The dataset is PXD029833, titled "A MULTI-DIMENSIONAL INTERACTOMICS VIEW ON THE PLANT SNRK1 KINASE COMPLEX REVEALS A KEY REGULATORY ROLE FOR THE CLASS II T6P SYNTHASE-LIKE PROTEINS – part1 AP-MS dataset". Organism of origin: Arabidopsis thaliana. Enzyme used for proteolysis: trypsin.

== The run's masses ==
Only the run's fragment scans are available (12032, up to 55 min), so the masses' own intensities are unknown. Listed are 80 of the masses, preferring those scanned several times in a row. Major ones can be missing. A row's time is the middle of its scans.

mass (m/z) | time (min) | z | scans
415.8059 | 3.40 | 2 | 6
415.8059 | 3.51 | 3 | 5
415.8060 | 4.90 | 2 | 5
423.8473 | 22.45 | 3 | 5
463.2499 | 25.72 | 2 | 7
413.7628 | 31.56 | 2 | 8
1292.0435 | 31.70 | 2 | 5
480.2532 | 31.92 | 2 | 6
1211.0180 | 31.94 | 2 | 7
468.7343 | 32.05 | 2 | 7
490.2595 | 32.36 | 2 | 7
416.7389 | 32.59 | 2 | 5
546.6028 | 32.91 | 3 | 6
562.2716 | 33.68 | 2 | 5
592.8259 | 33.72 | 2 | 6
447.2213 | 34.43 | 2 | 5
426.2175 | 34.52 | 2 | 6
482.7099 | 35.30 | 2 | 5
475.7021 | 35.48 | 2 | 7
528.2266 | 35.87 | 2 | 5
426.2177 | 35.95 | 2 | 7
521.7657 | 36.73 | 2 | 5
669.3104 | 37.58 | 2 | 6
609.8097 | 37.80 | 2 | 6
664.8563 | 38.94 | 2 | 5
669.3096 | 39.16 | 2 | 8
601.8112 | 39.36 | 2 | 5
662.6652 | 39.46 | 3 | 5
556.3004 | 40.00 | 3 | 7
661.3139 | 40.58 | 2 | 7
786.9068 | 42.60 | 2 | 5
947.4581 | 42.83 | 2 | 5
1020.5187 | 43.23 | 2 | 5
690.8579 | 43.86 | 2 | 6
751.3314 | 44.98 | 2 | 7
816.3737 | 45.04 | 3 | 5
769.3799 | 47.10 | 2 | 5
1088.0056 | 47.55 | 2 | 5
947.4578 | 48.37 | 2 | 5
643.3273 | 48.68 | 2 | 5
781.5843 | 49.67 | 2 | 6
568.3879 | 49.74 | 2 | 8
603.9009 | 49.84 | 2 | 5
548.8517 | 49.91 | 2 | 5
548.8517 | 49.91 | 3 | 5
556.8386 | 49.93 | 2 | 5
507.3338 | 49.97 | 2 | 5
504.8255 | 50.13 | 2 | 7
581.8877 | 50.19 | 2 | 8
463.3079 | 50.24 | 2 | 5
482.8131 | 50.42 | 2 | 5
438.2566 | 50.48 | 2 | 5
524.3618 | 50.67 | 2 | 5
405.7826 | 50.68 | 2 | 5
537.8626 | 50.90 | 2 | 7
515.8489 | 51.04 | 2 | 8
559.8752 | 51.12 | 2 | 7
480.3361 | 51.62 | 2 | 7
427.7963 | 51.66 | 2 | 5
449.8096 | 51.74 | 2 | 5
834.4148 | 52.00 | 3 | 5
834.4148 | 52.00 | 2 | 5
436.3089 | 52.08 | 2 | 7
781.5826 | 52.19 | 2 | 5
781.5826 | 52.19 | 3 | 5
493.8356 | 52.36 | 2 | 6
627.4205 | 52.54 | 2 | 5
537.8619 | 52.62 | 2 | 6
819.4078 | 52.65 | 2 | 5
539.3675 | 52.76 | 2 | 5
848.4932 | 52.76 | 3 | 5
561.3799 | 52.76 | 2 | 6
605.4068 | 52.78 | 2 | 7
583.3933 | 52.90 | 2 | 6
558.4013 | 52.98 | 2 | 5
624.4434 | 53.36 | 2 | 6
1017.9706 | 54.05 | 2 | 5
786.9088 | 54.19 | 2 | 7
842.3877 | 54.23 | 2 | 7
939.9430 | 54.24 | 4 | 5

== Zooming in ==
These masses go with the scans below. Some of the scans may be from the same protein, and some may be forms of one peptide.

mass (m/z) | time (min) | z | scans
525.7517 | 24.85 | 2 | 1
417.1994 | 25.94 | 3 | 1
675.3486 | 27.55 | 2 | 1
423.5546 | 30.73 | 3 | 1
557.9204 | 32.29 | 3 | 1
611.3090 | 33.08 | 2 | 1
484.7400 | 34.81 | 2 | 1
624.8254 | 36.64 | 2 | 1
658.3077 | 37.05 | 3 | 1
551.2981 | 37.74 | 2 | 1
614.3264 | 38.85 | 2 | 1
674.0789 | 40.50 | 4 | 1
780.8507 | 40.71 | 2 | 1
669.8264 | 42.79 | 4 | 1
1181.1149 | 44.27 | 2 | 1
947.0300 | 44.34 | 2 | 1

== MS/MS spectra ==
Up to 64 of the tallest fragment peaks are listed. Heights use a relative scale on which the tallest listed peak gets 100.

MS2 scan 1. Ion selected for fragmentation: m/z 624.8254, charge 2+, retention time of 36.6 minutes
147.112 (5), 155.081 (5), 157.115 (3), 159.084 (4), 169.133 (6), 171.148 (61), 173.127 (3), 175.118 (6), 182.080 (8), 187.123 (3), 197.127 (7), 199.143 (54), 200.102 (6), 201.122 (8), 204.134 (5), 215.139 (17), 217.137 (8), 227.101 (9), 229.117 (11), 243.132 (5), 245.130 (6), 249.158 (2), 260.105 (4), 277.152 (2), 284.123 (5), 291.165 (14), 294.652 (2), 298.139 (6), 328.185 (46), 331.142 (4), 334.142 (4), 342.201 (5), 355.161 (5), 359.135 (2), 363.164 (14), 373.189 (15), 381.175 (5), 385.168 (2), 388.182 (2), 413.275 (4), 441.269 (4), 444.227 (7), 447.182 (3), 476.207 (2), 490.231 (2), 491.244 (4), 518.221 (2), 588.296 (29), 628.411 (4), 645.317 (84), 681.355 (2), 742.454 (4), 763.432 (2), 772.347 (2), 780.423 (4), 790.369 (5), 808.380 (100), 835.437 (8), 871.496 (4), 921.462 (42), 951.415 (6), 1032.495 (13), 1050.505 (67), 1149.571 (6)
Peptide candidates:
#1 VVEIYGPEASGK [0.99]
From: DNA repair protein recA homolog 3, mitochondrial (At2g19490, Q9ZUP2)
What each peak is: y1 = 147.112, y2 = 204.134, y3 = 291.165, y5 = 491.244, y6 = 588.296, y6 2+ = 294.652, y7 = 645.317, y8 = 808.380, y9 = 921.462, y10 = 1050.505, y11 = 1149.571, b2 = 199.143, b3 = 328.185, b4 = 441.269, y8-H2O = 790.369, y10-H2O = 1032.495, a2 = 171.148, a4 = 413.275, GP internal = 155.081, VE-CO internal = 201.122, EI-CO internal = 215.139, PE internal = 227.101, VE internal = 229.117, EI internal = 243.132, IY-CO internal = 249.158, IY internal = 277.152, GPE internal = 284.123, PEA internal = 298.139, VEI internal = 342.201, GPEA internal = 355.161, PEAS internal = 385.168, YGPE internal = 447.182

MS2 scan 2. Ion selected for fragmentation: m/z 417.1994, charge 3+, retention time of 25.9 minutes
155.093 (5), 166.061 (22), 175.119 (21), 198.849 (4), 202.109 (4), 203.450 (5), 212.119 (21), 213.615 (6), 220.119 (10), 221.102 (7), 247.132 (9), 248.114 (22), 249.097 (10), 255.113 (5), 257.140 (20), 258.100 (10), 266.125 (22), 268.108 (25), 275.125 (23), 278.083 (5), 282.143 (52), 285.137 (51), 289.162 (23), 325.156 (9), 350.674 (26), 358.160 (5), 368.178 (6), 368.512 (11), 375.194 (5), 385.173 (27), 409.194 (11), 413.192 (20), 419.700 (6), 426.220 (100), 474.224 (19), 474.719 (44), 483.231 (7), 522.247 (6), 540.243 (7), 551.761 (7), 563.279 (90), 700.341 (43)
Peptide candidates:
#1 FHQHHHHNR [0.99]
From: La-related protein 6B (LARP6B, O80567)
What each peak is: y1 = 175.119, y2 = 289.162, y3 = 426.220, y3 2+ = 213.615, y4 = 563.279, y4 2+ = 282.143, y5 = 700.341, y5 2+ = 350.674, y7 2+ = 483.231, y8 2+ = 551.761, y8 3+ = 368.178, b2 = 285.137, b3 = 413.192, y3-NH3 = 409.194, y7-NH3 2+ = 474.719, a2 = 257.140, HH-CO internal = 247.132, HQ internal = 266.125, HH internal = 275.125, HQHH internal = 540.243

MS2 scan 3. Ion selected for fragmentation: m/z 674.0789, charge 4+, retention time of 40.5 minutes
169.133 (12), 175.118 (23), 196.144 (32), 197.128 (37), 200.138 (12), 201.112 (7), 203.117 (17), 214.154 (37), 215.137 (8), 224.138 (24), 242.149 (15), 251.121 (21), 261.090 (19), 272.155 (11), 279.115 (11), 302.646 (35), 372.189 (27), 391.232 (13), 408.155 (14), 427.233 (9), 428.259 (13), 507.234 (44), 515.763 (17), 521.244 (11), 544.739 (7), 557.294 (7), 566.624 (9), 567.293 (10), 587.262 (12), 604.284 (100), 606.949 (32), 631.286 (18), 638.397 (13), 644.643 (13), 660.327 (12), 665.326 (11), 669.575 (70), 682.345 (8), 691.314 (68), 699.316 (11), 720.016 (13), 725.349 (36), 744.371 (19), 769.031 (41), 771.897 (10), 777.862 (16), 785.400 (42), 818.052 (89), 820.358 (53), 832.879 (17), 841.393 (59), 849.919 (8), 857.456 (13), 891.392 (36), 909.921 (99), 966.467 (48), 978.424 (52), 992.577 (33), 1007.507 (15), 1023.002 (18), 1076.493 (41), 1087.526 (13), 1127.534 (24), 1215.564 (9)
Peptide candidates:
#1 QLFMELLHQRPGHQSAESPSMNR [0.99]
From: GYF domain-containing protein (At1g24300, F4I983)
What each peak is: y1 = 175.118, y4 = 507.234, y5 = 604.284, y5 2+ = 302.646, y6 = 691.314, y7 = 820.358, y8 = 891.392, y9 = 978.424, y13 2+ = 699.316, y15 2+ = 841.393, y16 2+ = 909.921, y16 3+ = 606.949, y17 2+ = 966.467, y17 3+ = 644.643, y18 2+ = 1023.002, y18 3+ = 682.345, y19 2+ = 1087.526, y19 3+ = 725.349, y20 3+ = 769.031, y21 3+ = 818.052, b2 = 242.149, y5-NH3 = 587.262, y10-H2O 2+ = 544.739, y15-NH3 2+ = 832.879, b2-H2O = 224.138, b3-NH3 = 372.189, b5-H2O = 631.286, b6-H2O = 744.371, b7-H2O = 857.456, b13-H2O 2+ = 785.400, b14-NH3 2+ = 849.919, a2 = 214.154, precursor-H2O 4+ = 669.575, FM-CO internal = 251.121, ME internal = 261.090, FM internal = 279.115, FME internal = 408.155, LFME internal = 521.244

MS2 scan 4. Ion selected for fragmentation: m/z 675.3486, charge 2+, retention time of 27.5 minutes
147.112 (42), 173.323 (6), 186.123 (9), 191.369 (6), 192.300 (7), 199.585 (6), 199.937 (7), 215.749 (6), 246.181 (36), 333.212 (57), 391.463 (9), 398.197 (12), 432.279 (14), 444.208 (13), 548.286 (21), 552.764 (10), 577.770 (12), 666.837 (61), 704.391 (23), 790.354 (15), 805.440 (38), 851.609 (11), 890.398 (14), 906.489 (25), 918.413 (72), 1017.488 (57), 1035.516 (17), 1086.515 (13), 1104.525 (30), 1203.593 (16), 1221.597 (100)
Peptide candidates:
#1 KGEETTGSQVSVK [0.99]
From: DNA repair protein recA homolog 3, mitochondrial (At2g19490, Q9ZUP2)
What each peak is: y1 = 147.112, y2 = 246.181, y3 = 333.212, y4 = 432.279, y7 = 704.391, y8 = 805.440, y9 = 906.489, y10 = 1035.516, y12 = 1221.597, b2 = 186.123, b4 = 444.208, b8 = 790.354, b9 = 918.413, b10 = 1017.488, b11 = 1104.525, b11 2+ = 552.764, b12 = 1203.593, b11-H2O = 1086.515, precursor-NH3 2+ = 666.837

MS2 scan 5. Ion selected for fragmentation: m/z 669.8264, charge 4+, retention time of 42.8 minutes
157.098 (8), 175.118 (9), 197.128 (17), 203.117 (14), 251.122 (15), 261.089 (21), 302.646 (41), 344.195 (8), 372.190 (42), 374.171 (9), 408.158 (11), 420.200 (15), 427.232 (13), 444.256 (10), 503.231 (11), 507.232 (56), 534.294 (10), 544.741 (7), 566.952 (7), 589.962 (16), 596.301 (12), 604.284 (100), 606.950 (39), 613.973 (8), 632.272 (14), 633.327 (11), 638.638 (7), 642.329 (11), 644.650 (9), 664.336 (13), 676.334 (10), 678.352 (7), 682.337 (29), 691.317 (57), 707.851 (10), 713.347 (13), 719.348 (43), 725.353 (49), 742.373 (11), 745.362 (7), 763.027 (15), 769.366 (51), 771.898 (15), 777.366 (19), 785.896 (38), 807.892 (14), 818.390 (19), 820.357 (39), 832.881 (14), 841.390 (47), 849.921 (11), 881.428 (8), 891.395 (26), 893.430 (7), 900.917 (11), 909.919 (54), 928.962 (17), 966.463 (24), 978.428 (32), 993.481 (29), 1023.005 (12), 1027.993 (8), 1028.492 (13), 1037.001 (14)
Compared with scan 3, this peptide measures about 17.01 Da lighter. Recurring here: scan 3's y15 2+, y16 2+, y16 3+, y17 2+, y17 3+, y18 2+, y18 3+ and y19 3+.
Peptide candidates:
#1 [Gln->pyro-Glu]-QLFMELLHQRPGHQSAESPSMNR [0.99]
From: GYF domain-containing protein (At1g24300, F4I983)
What each peak is: y1 = 175.118, y3 = 420.200, y4 = 507.232, y5 = 604.284, y5 2+ = 302.646, y6 = 691.317, y7 = 820.357, y8 = 891.395, y9 = 978.428, y14 2+ = 777.366, y15 2+ = 841.390, y16 2+ = 909.919, y16 3+ = 606.950, y17 2+ = 966.463, y17 3+ = 644.650, y18 2+ = 1023.005, y18 3+ = 682.337, y19 3+ = 725.353, b3 = 372.190, b4 = 503.231, b5 = 632.272, b6 = 745.362, b13 2+ = 785.896, b14 2+ = 849.921, b14 3+ = 566.952, b16 2+ = 928.962, b17 2+ = 993.481, b18 2+ = 1037.001, y10-H2O 2+ = 544.741, y15-NH3 2+ = 832.881, y16-H2O 2+ = 900.917, b18-H2O 2+ = 1027.993, b18-NH3 2+ = 1028.492, a2 = 197.128, a3 = 344.195, ME internal = 261.089, MEL internal = 374.171, FME internal = 408.158

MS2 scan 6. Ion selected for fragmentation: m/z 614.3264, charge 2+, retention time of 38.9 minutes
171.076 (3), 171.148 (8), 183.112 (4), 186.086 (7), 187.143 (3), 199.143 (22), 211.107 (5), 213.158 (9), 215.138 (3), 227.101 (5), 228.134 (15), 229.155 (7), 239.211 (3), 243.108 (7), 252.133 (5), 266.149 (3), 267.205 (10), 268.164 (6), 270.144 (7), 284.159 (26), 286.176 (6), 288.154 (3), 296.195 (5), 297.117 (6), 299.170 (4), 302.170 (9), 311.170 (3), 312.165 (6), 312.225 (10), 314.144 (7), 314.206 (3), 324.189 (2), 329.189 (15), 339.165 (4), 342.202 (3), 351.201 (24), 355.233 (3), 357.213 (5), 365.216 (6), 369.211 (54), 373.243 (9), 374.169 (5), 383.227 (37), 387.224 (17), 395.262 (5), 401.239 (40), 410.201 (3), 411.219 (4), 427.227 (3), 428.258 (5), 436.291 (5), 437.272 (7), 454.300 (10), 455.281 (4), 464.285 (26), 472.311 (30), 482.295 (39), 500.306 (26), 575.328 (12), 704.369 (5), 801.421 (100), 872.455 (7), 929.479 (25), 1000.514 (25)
Peptide candidates:
#1 LNAGAPEFVPGR [0.99]
From: La-related protein 6B (LARP6B, O80567)
What each peak is: y3 = 329.189, y4 = 428.258, y5 = 575.328, y6 = 704.369, y7 = 801.421, y8 = 872.455, y9 = 929.479, y10 = 1000.514, b2 = 228.134, b3 = 299.170, b5 = 427.227, y3-NH3 = 312.165, b2-NH3 = 211.107, b4-NH3 = 339.165, b5-NH3 = 410.201, NAG internal = 243.108, NAGA internal = 314.144, PEF internal = 374.169

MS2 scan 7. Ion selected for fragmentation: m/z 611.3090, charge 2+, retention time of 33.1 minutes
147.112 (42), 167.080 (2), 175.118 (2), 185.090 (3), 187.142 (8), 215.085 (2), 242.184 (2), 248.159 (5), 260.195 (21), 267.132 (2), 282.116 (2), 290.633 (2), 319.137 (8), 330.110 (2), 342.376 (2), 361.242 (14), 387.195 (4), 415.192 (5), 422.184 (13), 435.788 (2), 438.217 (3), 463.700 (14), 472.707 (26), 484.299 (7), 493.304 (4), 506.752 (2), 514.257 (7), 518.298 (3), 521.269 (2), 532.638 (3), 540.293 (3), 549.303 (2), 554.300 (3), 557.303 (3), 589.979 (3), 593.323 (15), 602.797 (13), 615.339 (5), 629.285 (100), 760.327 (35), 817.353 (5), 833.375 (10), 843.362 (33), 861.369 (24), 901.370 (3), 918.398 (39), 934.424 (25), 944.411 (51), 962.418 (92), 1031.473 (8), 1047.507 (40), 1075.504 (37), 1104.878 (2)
Peptide candidates:
#1 REEVDMTTIK [0.99]
From: SAM domain-containing protein (At1g70180, A0A5S9WTF6)
What each peak is: y1 = 147.112, y2 = 260.195, y3 = 361.242, y5 = 593.323, b3 = 415.192, b4 = 514.257, b5 = 629.285, b6 = 760.327, b7 = 861.369, b8 = 962.418, b9 = 1075.504, y2-H2O = 242.184, y9-H2O = 1047.507, b7-H2O = 843.362, b7-H2O 2+ = 422.184, b8-H2O = 944.411, b8-H2O 2+ = 472.707, a3 = 387.195, a7 = 833.375, a8 = 934.424, precursor-NH3 2+ = 602.797

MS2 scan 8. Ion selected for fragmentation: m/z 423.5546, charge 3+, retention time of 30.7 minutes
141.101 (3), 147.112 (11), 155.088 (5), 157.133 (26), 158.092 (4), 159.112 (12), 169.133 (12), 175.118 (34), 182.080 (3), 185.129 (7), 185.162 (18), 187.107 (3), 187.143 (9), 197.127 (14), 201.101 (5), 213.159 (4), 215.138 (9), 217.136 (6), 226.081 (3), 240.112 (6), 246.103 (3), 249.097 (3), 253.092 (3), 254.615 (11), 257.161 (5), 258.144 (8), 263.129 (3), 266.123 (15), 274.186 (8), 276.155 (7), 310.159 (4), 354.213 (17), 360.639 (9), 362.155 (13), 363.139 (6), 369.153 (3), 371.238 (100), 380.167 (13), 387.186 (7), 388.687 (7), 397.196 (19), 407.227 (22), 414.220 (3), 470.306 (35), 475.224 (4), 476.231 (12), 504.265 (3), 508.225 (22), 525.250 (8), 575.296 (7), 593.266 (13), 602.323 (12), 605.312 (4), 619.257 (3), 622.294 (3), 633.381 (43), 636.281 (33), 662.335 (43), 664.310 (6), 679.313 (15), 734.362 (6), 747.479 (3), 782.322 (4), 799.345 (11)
Peptide candidates:
#1 HQNQQYVPVR [0.99]
From: La-related protein 6B (LARP6B, O80567)
What each peak is: y1 = 175.118, y2 = 274.186, y3 = 371.238, y4 = 470.306, b2 = 266.123, b3 = 380.167, b4 = 508.225, b4 2+ = 254.615, b5 = 636.281, b6 = 799.345, y1-NH3 = 158.092, y2-NH3 = 257.161, y3-NH3 = 354.213, b2-NH3 = 249.097, b3-H2O = 362.155, b3-NH3 = 363.139, b4-NH3 2+ = 246.103, b5-NH3 = 619.257, b6-NH3 = 782.322, VP-CO internal = 169.133, VP internal = 197.127

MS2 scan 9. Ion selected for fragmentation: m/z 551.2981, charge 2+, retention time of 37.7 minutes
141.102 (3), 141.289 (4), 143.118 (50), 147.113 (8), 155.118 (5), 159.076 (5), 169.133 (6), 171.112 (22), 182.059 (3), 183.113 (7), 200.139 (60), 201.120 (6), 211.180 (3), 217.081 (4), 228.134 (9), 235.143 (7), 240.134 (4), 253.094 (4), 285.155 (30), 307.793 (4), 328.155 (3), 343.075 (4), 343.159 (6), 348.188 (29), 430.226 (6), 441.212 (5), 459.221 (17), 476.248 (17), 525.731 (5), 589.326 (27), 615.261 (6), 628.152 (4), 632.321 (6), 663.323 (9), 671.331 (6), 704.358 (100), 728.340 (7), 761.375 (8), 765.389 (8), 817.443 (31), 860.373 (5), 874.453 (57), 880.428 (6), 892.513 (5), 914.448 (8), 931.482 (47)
Peptide candidates:
#1 GLNIDIQSNK [0.99]
From: RRM domain-containing protein (AN1_LOCUS1429, A0A654EBF5)
What each peak is: y1 = 147.113, y3 = 348.188, y4 = 476.248, y5 = 589.326, y6 = 704.358, y7 = 817.443, y8 = 931.482, b2 = 171.112, b3 = 285.155, y4-NH3 = 459.221, y8-NH3 = 914.448, a2 = 143.118, LN-CO internal = 200.139, LN internal = 228.134, NID internal = 343.159

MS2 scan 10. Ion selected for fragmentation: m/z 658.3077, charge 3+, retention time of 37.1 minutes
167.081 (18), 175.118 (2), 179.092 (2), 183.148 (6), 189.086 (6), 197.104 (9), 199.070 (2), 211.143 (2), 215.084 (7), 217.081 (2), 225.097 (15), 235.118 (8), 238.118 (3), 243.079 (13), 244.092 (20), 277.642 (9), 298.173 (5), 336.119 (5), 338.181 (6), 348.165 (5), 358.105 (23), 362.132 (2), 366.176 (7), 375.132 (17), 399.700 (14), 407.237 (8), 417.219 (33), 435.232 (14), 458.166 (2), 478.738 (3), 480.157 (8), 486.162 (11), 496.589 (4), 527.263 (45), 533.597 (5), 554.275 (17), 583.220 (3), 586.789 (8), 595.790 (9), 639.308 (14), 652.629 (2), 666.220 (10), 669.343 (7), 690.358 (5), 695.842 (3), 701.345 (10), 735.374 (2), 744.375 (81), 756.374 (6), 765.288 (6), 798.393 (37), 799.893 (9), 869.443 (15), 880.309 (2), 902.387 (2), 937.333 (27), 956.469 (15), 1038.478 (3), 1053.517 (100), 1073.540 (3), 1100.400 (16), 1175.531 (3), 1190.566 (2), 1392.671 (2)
Peptide candidates:
#1 [Gln->pyro-Glu]-QMDQPLSHPSAPFHGNAR [0.99]
From: Transcription or splicing factor-like protein (Q9LHC3)
What each peak is: y1 = 175.118, y4 = 417.219, y5 = 554.275, y5 2+ = 277.642, y6 = 701.345, y7 = 798.393, y7 2+ = 399.700, y8 = 869.443, y9 = 956.469, y9 2+ = 478.738, y10 = 1053.517, y10 2+ = 527.263, y11 = 1190.566, y11 2+ = 595.790, y12 2+ = 639.308, y13 2+ = 695.842, y14 2+ = 744.375, b2 = 243.079, b3 = 358.105, b4 = 486.162, b5 = 583.220, b11 = 1175.531, y11-H2O 2+ = 586.789, y14-H2O 2+ = 735.374, y15-NH3 2+ = 799.893, b8-H2O = 902.387, a2 = 215.084, a4 = 458.166, precursor-NH3 3+ = 652.629, PL-CO internal = 183.148, SH-CO internal = 197.104, PL internal = 211.143, SH internal = 225.097, HP internal = 235.118, DQ internal = 244.092, PLS internal = 298.173, LSH internal = 338.181, MDQ internal = 375.132, PLSH internal = 435.232

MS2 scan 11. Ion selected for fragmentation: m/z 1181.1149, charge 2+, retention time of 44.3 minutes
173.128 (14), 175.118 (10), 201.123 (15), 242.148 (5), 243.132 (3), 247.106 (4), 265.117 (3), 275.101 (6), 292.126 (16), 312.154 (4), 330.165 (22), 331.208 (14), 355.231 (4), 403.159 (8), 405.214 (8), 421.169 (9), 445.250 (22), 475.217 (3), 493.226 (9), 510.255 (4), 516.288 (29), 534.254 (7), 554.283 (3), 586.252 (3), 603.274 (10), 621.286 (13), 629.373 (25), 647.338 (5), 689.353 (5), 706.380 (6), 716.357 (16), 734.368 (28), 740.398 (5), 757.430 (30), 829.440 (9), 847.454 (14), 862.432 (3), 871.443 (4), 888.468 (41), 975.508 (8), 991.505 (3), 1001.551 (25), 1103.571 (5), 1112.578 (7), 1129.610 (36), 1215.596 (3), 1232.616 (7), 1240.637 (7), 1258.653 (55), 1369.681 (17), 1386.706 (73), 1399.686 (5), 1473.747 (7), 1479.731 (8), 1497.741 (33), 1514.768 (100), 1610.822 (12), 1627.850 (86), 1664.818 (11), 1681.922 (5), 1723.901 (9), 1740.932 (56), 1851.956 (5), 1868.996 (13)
Peptide candidates:
#1 SLEYQLLQQEQLMQLANGVR [0.99]
From: GYF domain-containing protein (At1g24300, F4I983)
What each peak is: y1 = 175.118, y3 = 331.208, y4 = 445.250, y5 = 516.288, y6 = 629.373, y7 = 757.430, y8 = 888.468, y9 = 1001.551, y10 = 1129.610, y11 = 1258.653, y12 = 1386.706, y13 = 1514.768, y14 = 1627.850, y15 = 1740.932, y16 = 1868.996, b2 = 201.123, b3 = 330.165, b4 = 493.226, b5 = 621.286, b6 = 734.368, b7 = 847.454, b8 = 975.508, b9 = 1103.571, b10 = 1232.616, b12 = 1473.747, y7-NH3 = 740.398, y8-NH3 = 871.443, y10-NH3 = 1112.578, y11-H2O = 1240.637, y12-NH3 = 1369.681, y13-NH3 = 1497.741, y14-NH3 = 1610.822, y15-NH3 = 1723.901, y16-NH3 = 1851.956, b3-H2O = 312.154, b4-H2O = 475.217, b5-H2O = 603.274, b6-H2O = 716.357, b7-H2O = 829.440, a2 = 173.128, QL internal = 242.148, LE internal = 243.132, YQ internal = 292.126, QLL internal = 355.231, EYQ-H2O internal = 403.159, YQL internal = 405.214, EYQ internal = 421.169, LEYQ internal = 534.254

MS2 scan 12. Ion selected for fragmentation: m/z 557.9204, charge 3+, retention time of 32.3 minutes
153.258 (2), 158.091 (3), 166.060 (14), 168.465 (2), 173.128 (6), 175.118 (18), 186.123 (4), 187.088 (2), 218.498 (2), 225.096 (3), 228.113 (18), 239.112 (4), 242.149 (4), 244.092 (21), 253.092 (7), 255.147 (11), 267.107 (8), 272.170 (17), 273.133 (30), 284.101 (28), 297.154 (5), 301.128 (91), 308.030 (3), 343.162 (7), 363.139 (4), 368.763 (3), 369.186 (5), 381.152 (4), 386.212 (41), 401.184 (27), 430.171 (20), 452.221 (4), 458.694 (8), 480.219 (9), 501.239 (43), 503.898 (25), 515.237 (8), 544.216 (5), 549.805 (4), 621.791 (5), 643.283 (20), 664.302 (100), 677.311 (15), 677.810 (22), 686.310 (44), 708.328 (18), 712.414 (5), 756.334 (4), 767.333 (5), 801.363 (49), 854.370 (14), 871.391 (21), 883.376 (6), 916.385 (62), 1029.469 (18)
Peptide candidates:
#1 YHENVIDHYDNPR [0.99]
From: Iron-sulfur cluster assembly protein 1 (ISU1, O49627)
What each peak is: y1 = 175.118, y2 = 272.170, y3 = 386.212, y4 = 501.239, y5 = 664.302, y6 = 801.363, y6 2+ = 401.184, y7 = 916.385, y7 2+ = 458.694, y8 = 1029.469, y8 2+ = 515.237, y10 2+ = 621.791, y11 2+ = 686.310, b2 = 301.128, b3 = 430.171, b4 = 544.216, b5 = 643.283, b7 = 871.391, y1-NH3 = 158.091, y2-NH3 = 255.147, y3-NH3 = 369.186, y11-H2O 2+ = 677.311, y11-NH3 2+ = 677.810, b7-NH3 = 854.370, a2 = 273.133, DH-CO internal = 225.096, HE-CO internal = 239.112, EN internal = 244.092, DH internal = 253.092, HE internal = 267.107, ENV internal = 343.162, HEN-H2O internal = 363.139, HEN internal = 381.152, HENV internal = 480.219

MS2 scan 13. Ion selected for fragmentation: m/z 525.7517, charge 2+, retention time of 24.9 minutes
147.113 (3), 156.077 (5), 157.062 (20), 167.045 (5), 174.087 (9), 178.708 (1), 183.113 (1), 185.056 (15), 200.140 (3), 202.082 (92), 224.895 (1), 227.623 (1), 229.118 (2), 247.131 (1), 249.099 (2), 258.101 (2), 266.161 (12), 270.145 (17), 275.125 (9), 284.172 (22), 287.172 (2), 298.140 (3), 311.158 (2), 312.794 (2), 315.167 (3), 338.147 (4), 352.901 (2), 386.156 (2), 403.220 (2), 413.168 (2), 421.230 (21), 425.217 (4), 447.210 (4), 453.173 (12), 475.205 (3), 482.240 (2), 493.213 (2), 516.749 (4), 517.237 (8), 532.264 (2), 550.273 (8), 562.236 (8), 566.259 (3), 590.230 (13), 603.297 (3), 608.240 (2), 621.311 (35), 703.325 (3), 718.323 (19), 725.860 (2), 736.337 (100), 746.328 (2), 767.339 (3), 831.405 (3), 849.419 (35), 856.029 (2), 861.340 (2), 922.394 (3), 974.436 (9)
Peptide candidates:
#1 SNIDAEHHK [0.99]
From: GYF domain-containing protein (At1g24300, F4I983)
What each peak is: y1 = 147.113, y2 = 284.172, y3 = 421.230, y4 = 550.273, y5 = 621.311, y5 2+ = 311.158, y6 = 736.337, y7 = 849.419, y7 2+ = 425.217, y8 2+ = 482.240, b2 = 202.082, b3 = 315.167, b7 = 767.339, y2-H2O = 266.161, y3-H2O = 403.220, y4-H2O = 532.264, y5-H2O = 603.297, y6-H2O = 718.323, y7-H2O = 831.405, b2-NH3 = 185.056, b3-NH3 = 298.140, b4-NH3 = 413.168, a2 = 174.087, a3 = 287.172, precursor-H2O 2+ = 516.749, precursor-NH3 2+ = 517.237, ID internal = 229.118, HH-CO internal = 247.131, HH internal = 275.125, AEH internal = 338.147, DAEH internal = 453.173, AEHH internal = 475.205

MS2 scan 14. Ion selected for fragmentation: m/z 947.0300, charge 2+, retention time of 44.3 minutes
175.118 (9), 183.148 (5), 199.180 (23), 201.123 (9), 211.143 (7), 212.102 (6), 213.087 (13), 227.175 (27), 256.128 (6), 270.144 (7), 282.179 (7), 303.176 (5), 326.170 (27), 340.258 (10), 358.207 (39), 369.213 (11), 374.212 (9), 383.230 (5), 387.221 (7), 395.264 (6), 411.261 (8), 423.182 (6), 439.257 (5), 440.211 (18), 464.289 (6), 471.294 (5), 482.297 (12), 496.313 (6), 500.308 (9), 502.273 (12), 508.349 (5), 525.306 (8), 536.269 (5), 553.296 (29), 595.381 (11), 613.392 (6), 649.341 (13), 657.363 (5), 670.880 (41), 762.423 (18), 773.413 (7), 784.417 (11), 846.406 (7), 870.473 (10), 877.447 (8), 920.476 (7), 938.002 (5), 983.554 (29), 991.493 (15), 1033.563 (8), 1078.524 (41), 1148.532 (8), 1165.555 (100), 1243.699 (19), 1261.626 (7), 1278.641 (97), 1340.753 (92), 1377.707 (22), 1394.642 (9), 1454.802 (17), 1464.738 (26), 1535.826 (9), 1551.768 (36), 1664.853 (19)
Peptide candidates:
#1 LPDLNPPILFSSQIPNK [0.99]
From: Dof zinc finger protein DOF3.7 (DOF3.7, Q43385)
What each peak is: y3 = 358.207, y4 = 471.294, y7 = 773.413, y8 = 920.476, y9 = 1033.563, y11 = 1243.699, y12 = 1340.753, y12 2+ = 670.880, y13 = 1454.802, b2 = 211.143, b3 = 326.170, b4 = 439.257, b5 = 553.296, b5-NH3 = 536.269, a2 = 183.148, a4 = 411.261, PDLN internal = 440.211

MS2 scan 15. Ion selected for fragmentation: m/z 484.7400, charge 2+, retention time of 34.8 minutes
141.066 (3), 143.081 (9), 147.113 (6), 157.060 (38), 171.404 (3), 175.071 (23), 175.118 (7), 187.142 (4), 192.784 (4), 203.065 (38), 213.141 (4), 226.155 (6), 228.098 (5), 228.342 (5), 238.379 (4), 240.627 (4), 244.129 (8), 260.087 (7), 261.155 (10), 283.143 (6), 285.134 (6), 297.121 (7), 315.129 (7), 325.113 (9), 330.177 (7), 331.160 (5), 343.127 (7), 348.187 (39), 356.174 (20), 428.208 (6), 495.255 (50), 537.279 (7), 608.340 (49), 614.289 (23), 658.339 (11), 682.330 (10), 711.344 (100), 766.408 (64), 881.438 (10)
Peptide candidates:
#1 SDGTLFSNK [0.99]
From: La-related protein 6B (LARP6B, O80567)
What each peak is: y1 = 147.113, y2 = 261.155, y3 = 348.187, y4 = 495.255, y5 = 608.340, y7 = 766.408, y8 = 881.438, b2 = 203.065, b3 = 260.087, y2-NH3 = 244.129, y3-H2O = 330.177, y3-NH3 = 331.160, b4-H2O = 343.127, a2 = 175.071

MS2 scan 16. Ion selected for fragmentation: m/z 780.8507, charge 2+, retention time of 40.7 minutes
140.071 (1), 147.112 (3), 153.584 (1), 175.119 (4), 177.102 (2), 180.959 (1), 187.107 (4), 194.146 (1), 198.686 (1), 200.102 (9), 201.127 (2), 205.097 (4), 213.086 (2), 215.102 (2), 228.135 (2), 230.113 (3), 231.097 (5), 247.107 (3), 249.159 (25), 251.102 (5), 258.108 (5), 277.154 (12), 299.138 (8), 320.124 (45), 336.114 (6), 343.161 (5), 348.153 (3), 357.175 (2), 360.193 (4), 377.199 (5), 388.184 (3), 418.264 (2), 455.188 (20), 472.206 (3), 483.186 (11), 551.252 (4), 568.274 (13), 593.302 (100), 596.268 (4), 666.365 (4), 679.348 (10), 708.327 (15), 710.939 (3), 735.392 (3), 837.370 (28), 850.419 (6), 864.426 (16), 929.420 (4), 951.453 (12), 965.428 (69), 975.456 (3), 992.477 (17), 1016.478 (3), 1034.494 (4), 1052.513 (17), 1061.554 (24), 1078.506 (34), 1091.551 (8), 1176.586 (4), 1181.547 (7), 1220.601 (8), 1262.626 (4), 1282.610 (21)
Peptide candidates:
#1 FGDYIQEDPSSFR [0.99]
From: Protein transport protein SEC23 G (SEC23G, Q84WI4)
What each peak is: y1 = 175.119, y5 = 593.302, y6 = 708.327, y7 = 837.370, y8 = 965.428, y9 = 1078.506, b2 = 205.097, b3 = 320.124, b4 = 483.186, b5 = 596.268, a2 = 177.102, a4 = 455.188, a5 = 568.274, DP internal = 213.086, QE-CO internal = 230.113, QE internal = 258.108
Likely interfering peptide: LYTETTDGSTIETK/2 at m/z 779.88, with y1 = 147.112, b2 = 277.154, y3 = 377.199, y9 = 951.453, y10 = 1052.513, y11 = 1181.547

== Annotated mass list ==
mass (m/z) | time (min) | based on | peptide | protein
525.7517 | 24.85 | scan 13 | SNIDAEHHK | GYF domain-containing protein (F4I983)
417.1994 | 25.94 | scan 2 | FHQHHHHNR | LARP6B
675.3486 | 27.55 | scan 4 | KGEETTGSQVSVK | At2g19490
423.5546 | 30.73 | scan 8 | HQNQQYVPVR | LARP6B
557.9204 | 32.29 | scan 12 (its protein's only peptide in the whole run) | YHENVIDHYDNPR | ISU1 (rests on one peptide)
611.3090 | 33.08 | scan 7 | REEVDMTTIK | SAM domain-containing protein (A0A5S9WTF6)
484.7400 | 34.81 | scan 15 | SDGTLFSNK | LARP6B
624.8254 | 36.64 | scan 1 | VVEIYGPEASGK | At2g19490
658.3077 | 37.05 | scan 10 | [Gln->pyro-Glu]-QMDQPLSHPSAPFHGNAR | Transcription or splicing factor-like protein (Q9LHC3)
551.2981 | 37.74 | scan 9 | GLNIDIQSNK | RRM domain-containing protein (A0A654EBF5)
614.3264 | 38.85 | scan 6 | LNAGAPEFVPGR | LARP6B
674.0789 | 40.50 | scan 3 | QLFMELLHQRPGHQSAESPSMNR | GYF domain-containing protein (F4I983)
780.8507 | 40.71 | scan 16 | FGDYIQEDPSSFR | SEC23G
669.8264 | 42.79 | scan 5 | [Gln->pyro-Glu]-QLFMELLHQRPGHQSAESPSMNR | GYF domain-containing protein (F4I983)
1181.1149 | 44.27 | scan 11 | SLEYQLLQQEQLMQLANGVR | GYF domain-containing protein (F4I983)
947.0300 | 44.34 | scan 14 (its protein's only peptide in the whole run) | LPDLNPPILFSSQIPNK | DOF3.7 (rests on one peptide)

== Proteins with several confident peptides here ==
- Scans 1 and 4: 2 peptides of DNA repair protein recA homolog 3, mitochondrial (At2g19490, Q9ZUP2). These scans cover residues 114-125 and 289-301 of its 430 residues.
- Scans 2, 6, 8 and 15: 4 peptides of La-related protein 6B (LARP6B, O80567). These scans cover residues 49-60, 117-135 and 336-344 of its 545 residues.
- Scans 3, 5, 11 and 13: 3 peptides of GYF domain-containing protein (At1g24300, F4I983). These scans cover residues 953-972, 1141-1149 and 1176-1198 of its 1495 residues.